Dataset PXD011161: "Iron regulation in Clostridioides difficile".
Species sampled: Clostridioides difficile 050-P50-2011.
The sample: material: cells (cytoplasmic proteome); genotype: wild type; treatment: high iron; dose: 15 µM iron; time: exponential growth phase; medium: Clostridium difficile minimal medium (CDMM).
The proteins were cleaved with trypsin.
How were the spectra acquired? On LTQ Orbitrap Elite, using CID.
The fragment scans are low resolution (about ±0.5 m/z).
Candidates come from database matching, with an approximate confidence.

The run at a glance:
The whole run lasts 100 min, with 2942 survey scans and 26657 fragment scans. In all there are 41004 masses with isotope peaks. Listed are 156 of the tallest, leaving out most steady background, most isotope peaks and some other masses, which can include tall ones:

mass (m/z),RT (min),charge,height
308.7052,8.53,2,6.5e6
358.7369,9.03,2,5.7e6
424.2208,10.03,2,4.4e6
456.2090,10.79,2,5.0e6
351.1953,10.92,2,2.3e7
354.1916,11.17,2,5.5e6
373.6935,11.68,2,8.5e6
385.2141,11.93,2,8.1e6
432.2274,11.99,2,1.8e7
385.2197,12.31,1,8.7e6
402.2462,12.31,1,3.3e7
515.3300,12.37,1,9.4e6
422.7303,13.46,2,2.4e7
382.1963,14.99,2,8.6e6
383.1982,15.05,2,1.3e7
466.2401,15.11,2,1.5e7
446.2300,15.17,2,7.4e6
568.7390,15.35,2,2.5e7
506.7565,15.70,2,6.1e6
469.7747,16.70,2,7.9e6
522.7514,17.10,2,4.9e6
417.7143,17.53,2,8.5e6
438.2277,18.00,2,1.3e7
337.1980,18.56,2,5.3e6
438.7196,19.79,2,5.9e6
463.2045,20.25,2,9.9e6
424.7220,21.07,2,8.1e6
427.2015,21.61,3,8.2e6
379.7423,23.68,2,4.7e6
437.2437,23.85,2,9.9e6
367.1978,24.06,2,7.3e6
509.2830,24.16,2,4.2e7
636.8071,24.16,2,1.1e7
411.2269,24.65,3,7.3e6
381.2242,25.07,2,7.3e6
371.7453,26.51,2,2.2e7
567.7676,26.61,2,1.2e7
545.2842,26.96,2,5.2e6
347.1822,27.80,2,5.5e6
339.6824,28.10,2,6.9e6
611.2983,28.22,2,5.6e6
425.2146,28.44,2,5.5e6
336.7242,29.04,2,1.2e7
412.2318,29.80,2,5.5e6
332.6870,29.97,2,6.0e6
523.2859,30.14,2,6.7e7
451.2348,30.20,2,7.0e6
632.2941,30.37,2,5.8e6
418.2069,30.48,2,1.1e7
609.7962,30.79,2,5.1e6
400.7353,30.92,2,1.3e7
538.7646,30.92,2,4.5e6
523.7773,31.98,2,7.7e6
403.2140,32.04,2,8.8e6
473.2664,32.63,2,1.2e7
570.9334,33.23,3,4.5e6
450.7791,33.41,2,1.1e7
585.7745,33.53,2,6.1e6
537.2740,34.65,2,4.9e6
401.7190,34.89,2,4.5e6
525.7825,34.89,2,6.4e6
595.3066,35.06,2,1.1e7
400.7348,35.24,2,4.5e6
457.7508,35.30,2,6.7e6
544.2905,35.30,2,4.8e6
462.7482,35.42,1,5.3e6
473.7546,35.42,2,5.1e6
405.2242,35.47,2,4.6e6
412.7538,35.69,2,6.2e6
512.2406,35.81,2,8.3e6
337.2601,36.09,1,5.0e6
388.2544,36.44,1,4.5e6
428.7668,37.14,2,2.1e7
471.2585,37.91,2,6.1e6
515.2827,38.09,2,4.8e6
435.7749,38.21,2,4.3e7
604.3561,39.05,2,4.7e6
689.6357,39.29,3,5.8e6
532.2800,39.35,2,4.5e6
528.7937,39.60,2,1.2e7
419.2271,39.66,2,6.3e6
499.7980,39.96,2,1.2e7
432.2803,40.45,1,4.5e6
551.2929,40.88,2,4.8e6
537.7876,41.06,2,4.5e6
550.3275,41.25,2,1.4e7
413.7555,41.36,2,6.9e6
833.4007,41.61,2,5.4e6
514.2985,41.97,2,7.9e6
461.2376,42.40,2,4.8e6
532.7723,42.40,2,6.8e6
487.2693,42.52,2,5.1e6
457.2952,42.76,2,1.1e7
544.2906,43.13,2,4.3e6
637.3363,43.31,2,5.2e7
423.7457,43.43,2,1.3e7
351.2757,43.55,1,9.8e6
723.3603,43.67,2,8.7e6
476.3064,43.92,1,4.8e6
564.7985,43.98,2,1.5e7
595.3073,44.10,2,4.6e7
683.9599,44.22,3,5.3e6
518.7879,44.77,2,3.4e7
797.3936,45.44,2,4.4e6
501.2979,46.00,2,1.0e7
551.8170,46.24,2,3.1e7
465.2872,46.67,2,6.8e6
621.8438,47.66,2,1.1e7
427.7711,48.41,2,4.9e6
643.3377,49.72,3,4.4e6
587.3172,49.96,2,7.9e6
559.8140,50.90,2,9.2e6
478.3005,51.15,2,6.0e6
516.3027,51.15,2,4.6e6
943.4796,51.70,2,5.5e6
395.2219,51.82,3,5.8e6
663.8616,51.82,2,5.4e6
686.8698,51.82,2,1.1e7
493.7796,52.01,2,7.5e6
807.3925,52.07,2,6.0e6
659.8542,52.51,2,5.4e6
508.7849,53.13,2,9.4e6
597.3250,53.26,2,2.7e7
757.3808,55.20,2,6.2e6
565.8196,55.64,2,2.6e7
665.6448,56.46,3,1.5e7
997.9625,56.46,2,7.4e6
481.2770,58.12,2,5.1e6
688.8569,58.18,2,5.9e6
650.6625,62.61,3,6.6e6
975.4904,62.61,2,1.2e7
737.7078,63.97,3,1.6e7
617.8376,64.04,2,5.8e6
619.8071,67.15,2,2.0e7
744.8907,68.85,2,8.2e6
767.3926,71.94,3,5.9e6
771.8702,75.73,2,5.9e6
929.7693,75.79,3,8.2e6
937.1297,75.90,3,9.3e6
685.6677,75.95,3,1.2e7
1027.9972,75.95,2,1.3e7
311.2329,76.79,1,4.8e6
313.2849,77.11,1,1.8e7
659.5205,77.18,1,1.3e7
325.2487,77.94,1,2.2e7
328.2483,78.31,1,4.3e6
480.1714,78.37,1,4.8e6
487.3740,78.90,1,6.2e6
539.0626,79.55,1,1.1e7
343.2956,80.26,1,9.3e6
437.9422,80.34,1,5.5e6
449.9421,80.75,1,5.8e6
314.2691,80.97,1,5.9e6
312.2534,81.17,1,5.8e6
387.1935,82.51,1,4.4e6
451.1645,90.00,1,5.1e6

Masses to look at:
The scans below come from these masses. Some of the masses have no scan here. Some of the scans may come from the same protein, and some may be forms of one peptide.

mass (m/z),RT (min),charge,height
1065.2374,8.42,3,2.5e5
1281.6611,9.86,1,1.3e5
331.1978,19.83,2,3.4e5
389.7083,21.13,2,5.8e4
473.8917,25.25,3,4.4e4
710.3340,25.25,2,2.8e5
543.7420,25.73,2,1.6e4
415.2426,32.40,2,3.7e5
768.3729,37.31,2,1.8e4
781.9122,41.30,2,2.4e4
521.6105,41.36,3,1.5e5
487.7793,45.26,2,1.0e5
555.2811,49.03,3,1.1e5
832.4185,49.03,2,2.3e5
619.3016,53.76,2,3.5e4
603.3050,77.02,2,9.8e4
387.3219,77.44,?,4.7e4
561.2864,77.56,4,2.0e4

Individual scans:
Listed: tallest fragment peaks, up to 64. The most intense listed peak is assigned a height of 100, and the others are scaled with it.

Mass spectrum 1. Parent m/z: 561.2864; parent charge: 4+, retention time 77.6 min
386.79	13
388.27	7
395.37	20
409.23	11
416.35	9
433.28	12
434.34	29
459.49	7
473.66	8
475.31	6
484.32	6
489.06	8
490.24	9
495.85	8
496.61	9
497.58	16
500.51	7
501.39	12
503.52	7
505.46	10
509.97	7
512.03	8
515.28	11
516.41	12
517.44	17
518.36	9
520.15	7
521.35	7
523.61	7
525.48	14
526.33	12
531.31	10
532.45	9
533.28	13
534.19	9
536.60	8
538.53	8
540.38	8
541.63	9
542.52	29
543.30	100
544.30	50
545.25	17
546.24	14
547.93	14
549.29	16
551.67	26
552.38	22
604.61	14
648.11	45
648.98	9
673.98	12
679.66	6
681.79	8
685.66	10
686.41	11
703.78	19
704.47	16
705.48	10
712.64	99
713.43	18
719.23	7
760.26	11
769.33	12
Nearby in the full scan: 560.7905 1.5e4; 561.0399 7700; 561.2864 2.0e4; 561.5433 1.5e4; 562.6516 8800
Annotated peaks: none
Candidates, best first: unidentified

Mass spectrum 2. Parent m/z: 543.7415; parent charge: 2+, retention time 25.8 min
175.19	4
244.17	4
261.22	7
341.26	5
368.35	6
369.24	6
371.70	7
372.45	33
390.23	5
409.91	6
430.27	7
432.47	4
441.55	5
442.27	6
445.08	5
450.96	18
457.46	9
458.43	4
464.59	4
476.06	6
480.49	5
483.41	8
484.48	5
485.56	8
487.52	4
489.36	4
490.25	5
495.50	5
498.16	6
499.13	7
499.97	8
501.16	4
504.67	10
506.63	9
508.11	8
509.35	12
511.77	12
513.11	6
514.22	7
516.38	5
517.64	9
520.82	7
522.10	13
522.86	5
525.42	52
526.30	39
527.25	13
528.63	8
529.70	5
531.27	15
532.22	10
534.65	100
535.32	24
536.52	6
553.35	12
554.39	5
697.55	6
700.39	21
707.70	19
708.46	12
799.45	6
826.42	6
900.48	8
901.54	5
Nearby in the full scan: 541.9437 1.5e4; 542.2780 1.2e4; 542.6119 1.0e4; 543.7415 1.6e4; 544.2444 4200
Annotated peaks: 261.22 (y(2)), 390.23 (y(3)), 553.35 (y(4)), 700.39 (y(5)), 900.48 (y(7)), 450.96 (y(7)++), 697.55 (b(6)), 826.42 (b(7)), 244.17 (y(2)-NH3), 516.38 (b(5)-H2O), 534.65 (precursor-H2O++), 554.39 (y(4) M+1), 901.54 (y(7) M+1)
Candidates, best first:
1. ADSLM[Oxidation]YENK (0.99)
Protein: Diguanylate cyclase DosC (dosC_2, A0A9X8RL52)

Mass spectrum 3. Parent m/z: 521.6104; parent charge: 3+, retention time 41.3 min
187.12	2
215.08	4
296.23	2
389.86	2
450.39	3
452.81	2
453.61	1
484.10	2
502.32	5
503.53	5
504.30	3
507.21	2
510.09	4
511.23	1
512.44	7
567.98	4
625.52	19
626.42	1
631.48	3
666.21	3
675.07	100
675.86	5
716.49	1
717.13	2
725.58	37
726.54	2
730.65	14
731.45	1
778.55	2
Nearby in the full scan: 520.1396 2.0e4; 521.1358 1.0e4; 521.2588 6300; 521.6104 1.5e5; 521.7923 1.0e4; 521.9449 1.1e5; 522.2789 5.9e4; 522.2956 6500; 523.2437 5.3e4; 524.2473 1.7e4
Annotated peaks: 502.32 (y(5)), 631.48 (y(6)), 567.98 (y(10)++), 625.52 (y(11)++), 675.07 (y(12)++), 450.39 (y(12)+++), 725.58 (y(13)++), 215.08 (b(2)), 187.12 (a(2))
Candidates, best first:
1. ITVDNNKFEAAVNK (0.99)
Protein: Trigger factor (tig, Q180E9)

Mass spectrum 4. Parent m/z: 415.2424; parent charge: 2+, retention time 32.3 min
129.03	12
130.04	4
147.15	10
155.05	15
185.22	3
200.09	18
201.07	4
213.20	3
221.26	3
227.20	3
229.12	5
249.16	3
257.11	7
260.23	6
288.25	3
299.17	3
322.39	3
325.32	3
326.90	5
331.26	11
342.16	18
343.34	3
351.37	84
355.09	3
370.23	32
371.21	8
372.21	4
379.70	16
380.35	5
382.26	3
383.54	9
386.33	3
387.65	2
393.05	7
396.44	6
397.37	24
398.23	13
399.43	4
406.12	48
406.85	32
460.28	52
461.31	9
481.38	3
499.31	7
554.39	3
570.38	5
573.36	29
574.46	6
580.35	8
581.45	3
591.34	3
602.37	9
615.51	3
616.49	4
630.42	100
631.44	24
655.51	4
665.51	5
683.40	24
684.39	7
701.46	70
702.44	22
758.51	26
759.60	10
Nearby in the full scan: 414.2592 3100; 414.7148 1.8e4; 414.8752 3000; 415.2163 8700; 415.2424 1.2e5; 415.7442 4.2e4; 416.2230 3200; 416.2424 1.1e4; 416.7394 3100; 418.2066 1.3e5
Annotated peaks: 147.15 (y(1)), 260.23 (y(2)), 331.26 (y(3)), 460.28 (y(4)), 573.36 (y(5)), 630.42 (y(6)), 701.46 (y(7)), 351.37 (y(7)++), 758.51 (y(8)), 379.70 (y(8)++), 129.03 (b(2)), 200.09 (b(3)), 257.11 (b(4)), 370.23 (b(5)), 499.31 (b(6)), 570.38 (b(7)), 683.40 (b(8)), 229.12 (a(4)), 406.12 (precursor-H2O++), 371.21 (b(5) M+1), 461.31 (y(4) M+1), 574.46 (y(5) M+1), 631.44 (y(6) M+1), 702.44 (y(7) M+1), 759.60 (y(8) M+1)
Candidates, best first:
1. AGAGIEALK (0.99)
Protein: Small ribosomal subunit protein uS3 (rpsC, Q18CG5)

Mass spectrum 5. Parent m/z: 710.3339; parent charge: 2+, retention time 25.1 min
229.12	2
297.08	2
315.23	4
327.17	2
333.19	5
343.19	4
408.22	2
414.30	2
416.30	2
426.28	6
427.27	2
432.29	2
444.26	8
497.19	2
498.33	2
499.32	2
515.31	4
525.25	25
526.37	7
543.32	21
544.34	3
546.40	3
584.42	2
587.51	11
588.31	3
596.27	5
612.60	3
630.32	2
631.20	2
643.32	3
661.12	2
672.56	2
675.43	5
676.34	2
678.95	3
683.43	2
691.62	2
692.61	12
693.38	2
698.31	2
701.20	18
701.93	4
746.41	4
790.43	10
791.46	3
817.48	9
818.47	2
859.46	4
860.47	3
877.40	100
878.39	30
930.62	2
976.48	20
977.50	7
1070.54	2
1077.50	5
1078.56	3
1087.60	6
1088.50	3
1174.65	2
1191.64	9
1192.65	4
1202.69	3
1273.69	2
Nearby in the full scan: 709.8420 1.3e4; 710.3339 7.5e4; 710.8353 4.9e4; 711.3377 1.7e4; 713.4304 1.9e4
Annotated peaks: 333.19 (y(3)), 432.29 (y(4)), 546.40 (y(5)), 675.43 (y(6)), 790.43 (y(7)), 877.40 (y(8)), 976.48 (y(9)), 1077.50 (y(10)), 1191.64 (y(11)), 596.27 (y(11)++), 229.12 (b(2)), 343.19 (b(3)), 444.26 (b(4)), 543.32 (b(5)), 630.32 (b(6)), 1087.60 (b(10)), 1202.69 (b(11)), 1273.69 (b(12)), 414.30 (y(4)-H2O), 859.46 (y(8)-H2O), 587.51 (y(11)-H2O++), 426.28 (b(4)-H2O), 525.25 (b(5)-H2O), 1070.54 (b(10)-NH3), 416.30 (a(4)), 515.31 (a(5)), 701.20 (precursor-H2O++), 544.34 (b(5) M+1), 676.34 (y(6) M+1), 791.46 (y(7) M+1), 878.39 (y(8) M+1), 977.50 (y(9) M+1), 1078.56 (y(10) M+1), 1088.50 (b(10) M+1), 1192.65 (y(11) M+1)
Candidates, best first:
1. VENTVSDENVDAK (0.99)
Protein: Trigger factor (tig, Q180E9)

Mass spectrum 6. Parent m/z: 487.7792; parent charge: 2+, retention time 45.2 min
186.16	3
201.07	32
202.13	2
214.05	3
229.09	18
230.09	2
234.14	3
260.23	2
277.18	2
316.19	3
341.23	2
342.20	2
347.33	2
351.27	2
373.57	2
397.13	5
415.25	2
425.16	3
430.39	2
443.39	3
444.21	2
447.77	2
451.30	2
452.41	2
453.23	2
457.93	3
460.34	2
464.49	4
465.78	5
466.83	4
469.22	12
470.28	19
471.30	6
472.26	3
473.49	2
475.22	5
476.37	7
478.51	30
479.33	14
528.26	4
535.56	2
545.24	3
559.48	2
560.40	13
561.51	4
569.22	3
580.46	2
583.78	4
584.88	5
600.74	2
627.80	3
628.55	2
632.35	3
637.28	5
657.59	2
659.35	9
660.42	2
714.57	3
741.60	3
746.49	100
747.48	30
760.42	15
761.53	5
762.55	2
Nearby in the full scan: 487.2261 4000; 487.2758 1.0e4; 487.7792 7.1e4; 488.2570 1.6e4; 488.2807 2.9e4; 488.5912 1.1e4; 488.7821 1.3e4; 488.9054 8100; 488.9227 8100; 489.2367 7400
Annotated peaks: 234.14 (y(2)), 347.33 (y(3)), 560.40 (y(5)), 659.35 (y(6)), 746.49 (y(7)), 229.09 (b(2)), 316.19 (b(3)), 741.60 (b(7)), 397.13 (b(4)-H2O), 201.07 (a(2)), 478.51 (precursor-H2O++), 561.51 (y(5) M+1), 660.42 (y(6) M+1), 747.48 (y(7) M+1)
Candidates, best first:
1. DISVNVISK (0.98)
Protein: Glucose-6-phosphate isomerase (pgi, Q180C9)

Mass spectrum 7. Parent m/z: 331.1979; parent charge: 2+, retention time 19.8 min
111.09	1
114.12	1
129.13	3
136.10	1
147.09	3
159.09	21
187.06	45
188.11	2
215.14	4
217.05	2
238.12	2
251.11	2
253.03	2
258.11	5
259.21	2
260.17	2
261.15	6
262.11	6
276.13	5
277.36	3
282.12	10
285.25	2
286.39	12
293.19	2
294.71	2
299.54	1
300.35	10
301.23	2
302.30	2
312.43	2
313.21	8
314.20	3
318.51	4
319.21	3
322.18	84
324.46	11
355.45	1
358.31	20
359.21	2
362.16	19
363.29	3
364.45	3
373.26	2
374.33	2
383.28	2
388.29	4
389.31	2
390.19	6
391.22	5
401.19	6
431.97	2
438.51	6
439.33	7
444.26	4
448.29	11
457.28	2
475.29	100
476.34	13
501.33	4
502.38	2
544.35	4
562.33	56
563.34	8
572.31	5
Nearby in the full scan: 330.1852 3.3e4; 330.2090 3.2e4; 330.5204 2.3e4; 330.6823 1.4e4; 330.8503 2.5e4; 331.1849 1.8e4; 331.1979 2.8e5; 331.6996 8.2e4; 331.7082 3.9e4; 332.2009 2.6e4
Annotated peaks: 147.09 (y(1)), 261.15 (y(3)), 362.16 (y(4)), 475.29 (y(5)), 562.33 (y(6)), 187.06 (b(2)), 300.35 (b(3)), 401.19 (b(4)), 129.13 (y(1)-H2O), 544.35 (y(6)-H2O), 159.09 (a(2)), 282.12 (b(3)-H2O or y(6)++), 322.18 (precursor-H2O++), 363.29 (y(4) M+1), 476.34 (y(5) M+1), 563.34 (y(6) M+1)
Candidates, best first:
1. VSLTGGK (0.95)
Protein: Membrane protein (SAMEA1710456_02934, A0AAX3H2V9)

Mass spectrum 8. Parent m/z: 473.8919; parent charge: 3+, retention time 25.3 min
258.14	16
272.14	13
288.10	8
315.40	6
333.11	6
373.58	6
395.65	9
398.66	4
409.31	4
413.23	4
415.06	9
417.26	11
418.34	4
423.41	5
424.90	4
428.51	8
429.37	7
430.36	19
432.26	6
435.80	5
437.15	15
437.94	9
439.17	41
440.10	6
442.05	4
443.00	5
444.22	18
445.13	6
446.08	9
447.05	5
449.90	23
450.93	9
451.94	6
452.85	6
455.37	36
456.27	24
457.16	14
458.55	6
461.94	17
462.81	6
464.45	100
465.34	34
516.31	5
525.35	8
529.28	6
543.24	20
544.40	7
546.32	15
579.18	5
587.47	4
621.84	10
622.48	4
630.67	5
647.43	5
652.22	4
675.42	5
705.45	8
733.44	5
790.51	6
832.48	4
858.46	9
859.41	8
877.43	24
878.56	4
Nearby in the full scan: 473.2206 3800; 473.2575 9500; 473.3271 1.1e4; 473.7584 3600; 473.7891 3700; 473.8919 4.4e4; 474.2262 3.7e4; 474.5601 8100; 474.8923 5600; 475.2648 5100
The same neutral mass as scan 5, at another charge and at about the same time. The peaks in common include that scan's b(4), b(5), y(3), y(4), y(5), y(6), y(7) and y(8).
Annotated peaks: 333.11 (y(3)), 432.26 (y(4)), 546.32 (y(5)), 675.42 (y(6)), 790.51 (y(7)), 395.65 (y(7)++), 877.43 (y(8)), 439.17 (y(8)++), 444.22 (b(4)), 543.24 (b(5)), 430.36 (y(8)-H2O++), 525.35 (b(5)-H2O), 445.13 (b(4) M+1), 878.56 (y(8) M+1)
Candidates, best first:
1. VENTVSDENVDAK (0.99)
Protein: Trigger factor (tig, Q180E9)

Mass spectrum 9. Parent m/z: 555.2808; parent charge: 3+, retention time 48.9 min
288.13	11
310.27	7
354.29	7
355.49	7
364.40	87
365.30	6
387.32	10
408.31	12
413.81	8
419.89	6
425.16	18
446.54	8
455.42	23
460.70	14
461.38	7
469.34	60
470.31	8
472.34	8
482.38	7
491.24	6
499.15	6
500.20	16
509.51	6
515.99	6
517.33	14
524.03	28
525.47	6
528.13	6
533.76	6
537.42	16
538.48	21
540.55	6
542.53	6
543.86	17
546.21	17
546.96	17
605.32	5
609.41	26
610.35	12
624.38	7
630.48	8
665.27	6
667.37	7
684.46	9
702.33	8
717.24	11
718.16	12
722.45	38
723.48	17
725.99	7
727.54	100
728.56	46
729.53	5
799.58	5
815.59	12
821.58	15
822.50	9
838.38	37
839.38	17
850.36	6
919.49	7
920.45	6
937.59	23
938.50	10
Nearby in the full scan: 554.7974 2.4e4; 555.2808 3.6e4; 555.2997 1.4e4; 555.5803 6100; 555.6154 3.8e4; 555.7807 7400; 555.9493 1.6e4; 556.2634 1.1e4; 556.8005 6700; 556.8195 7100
Annotated peaks: 517.33 (y(4)), 630.48 (y(5)), 727.54 (y(6)), 364.40 (y(6)++), 413.81 (y(7)++), 538.48 (b(5)), 667.37 (b(6)), 838.38 (b(8)), 419.89 (b(8)++), 937.59 (b(9)), 469.34 (b(9)++), 919.49 (b(9)-H2O), 288.13 (b(3) or y(2)), 728.56 (y(6) M+1), 839.38 (b(8) M+1), 938.50 (b(9) M+1)
Candidates, best first:
1. TEGYSEGNVPLQTLR (0.99)
Protein: Small ribosomal subunit protein uS3 (rpsC, Q18CG5)

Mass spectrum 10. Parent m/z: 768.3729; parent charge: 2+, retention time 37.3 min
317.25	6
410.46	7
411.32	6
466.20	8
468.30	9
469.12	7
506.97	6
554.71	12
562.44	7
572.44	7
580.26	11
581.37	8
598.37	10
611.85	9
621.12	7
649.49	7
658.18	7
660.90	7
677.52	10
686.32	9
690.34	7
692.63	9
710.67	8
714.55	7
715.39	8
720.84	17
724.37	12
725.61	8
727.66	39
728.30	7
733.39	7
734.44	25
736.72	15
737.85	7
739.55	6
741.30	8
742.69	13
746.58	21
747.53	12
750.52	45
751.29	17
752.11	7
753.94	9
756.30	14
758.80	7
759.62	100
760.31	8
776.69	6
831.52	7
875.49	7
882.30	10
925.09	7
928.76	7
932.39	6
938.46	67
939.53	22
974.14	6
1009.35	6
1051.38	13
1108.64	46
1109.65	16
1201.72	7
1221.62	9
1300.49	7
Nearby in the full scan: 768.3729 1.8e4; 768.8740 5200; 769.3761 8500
Annotated peaks: 317.25 (y(3)), 677.52 (y(7)), 734.44 (y(8)), 938.46 (y(10)), 1108.64 (y(12)), 554.71 (y(12)++), 1221.62 (y(13)), 598.37 (b(6)), 572.44 (y(6)-H2O), 468.30 (b(5)-NH3), 580.26 (b(6)-H2O), 1201.72 (b(13)-H2O), 831.52 (a(9)), 759.62 (precursor-H2O++), 939.53 (y(10) M+1), 1109.65 (y(12) M+1)
Candidates, best first:
1. QADIGIGM[Oxidation]GSGTDVAK (0.90)
Protein: P-type Ca(2+) transporter (KRQ00_000903, A0A9P3TW85)

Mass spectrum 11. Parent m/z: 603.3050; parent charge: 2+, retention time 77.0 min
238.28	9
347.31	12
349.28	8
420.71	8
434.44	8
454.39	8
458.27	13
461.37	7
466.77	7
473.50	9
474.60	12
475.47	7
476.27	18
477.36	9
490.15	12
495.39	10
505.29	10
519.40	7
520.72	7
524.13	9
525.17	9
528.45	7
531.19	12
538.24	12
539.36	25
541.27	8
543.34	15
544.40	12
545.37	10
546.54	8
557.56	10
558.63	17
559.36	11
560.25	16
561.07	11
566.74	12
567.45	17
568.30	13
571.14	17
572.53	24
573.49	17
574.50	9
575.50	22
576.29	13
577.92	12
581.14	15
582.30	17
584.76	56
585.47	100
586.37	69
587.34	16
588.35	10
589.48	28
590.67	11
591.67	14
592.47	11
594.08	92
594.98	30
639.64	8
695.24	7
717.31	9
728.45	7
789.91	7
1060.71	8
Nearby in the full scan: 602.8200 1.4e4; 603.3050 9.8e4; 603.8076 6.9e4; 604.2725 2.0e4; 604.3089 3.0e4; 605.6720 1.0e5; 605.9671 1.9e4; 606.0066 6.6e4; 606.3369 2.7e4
Annotated peaks: none
Candidates, best first: none found

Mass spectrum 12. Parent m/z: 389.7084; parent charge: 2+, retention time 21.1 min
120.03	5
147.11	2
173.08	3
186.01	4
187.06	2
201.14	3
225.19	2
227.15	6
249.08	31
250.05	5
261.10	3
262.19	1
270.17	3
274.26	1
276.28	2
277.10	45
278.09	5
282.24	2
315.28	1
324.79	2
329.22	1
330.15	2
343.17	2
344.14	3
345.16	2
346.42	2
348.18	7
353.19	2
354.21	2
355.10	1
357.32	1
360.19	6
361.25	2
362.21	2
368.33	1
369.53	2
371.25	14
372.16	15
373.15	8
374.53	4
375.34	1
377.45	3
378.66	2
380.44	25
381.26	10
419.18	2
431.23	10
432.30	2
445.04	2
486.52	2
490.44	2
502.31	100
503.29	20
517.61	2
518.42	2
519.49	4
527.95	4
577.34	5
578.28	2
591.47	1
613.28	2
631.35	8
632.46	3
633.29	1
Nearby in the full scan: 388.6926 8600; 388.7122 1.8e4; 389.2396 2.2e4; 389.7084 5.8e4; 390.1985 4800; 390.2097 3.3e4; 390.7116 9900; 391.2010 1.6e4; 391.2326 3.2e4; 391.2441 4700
Annotated peaks: 261.10 (y(2)), 360.19 (y(3)), 431.23 (y(4)), 502.31 (y(5)), 631.35 (y(6)), 277.10 (b(2)), 348.18 (b(3)), 330.15 (b(3)-H2O), 249.08 (a(2)), 380.44 (precursor-H2O++), 432.30 (y(4) M+1), 503.29 (y(5) M+1)
Candidates, best first:
1. FEAAVNK (0.99)
Protein: Trigger factor (tig, Q180E9)

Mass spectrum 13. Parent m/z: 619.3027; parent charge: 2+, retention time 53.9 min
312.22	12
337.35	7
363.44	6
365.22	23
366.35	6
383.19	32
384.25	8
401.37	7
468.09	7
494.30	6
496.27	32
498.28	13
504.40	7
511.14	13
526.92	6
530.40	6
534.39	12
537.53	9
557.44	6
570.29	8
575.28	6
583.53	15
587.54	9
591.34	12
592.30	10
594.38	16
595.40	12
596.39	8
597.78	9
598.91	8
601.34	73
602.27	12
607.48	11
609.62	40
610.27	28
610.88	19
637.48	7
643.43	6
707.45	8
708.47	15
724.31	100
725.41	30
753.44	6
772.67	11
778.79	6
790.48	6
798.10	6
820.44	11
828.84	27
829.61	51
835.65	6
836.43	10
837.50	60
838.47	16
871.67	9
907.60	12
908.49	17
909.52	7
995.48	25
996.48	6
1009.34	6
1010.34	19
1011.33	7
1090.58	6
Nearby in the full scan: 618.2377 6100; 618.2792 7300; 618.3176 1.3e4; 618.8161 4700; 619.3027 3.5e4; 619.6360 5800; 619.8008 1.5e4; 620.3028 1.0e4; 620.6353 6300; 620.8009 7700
Annotated peaks: 365.22 (y(3)), 494.30 (y(4)), 724.31 (y(6)), 837.50 (y(7)), 908.49 (y(8)), 995.48 (y(9)), 498.28 (y(9)++), 401.37 (b(4)), 591.34 (y(5)-H2O), 820.44 (y(7)-NH3), 1090.58 (y(10)-H2O), 312.22 (b(3)-H2O), 383.19 (b(4)-H2O), 496.27 (b(5)-H2O), 610.27 (precursor-H2O++), 366.35 (y(3) M+1), 725.41 (y(6) M+1), 838.47 (y(7) M+1), 909.52 (y(8) M+1), 996.48 (y(9) M+1)
Candidates, best first:
1. ELSALDDEFAK (0.99)
Protein: Trigger factor (tig, Q180E9)

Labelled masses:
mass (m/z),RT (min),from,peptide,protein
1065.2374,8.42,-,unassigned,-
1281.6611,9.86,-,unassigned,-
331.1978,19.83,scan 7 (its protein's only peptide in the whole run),VSLTGGK,Membrane protein (A0AAX3H2V9) (rests on one peptide)
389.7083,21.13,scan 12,FEAAVNK,tig
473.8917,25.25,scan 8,VENTVSDENVDAK,tig
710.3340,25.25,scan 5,VENTVSDENVDAK,tig
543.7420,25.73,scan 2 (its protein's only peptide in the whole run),ADSLM[Oxidation]YENK,Diguanylate cyclase DosC (A0A9X8RL52) (rests on one peptide)
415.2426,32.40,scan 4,AGAGIEALK,rpsC
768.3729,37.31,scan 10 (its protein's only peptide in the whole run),QADIGIGM[Oxidation]GSGTDVAK,P-type Ca(2+) transporter (A0A9P3TW85) (rests on one peptide)
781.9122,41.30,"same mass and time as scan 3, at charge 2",ITVDNNKFEAAVNK,tig
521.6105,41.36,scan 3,ITVDNNKFEAAVNK,tig
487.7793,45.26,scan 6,DISVNVISK,pgi
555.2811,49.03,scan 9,TEGYSEGNVPLQTLR,rpsC
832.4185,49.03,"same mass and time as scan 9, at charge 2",TEGYSEGNVPLQTLR,rpsC
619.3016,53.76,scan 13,ELSALDDEFAK,tig
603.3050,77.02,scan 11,unassigned,-
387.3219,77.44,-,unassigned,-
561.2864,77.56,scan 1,unassigned,-

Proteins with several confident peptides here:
- Scans 3, 5, 8, 12 and 13: 4 peptides of Trigger factor (tig, Q180E9). These scans cover residues 17-30, 129-141 and 246-256 of its 428 residues.
- Scans 4 and 9: 2 peptides of Small ribosomal subunit protein uS3 (rpsC, Q18CG5). These scans cover residues 81-89 and 166-180 of its 271 residues.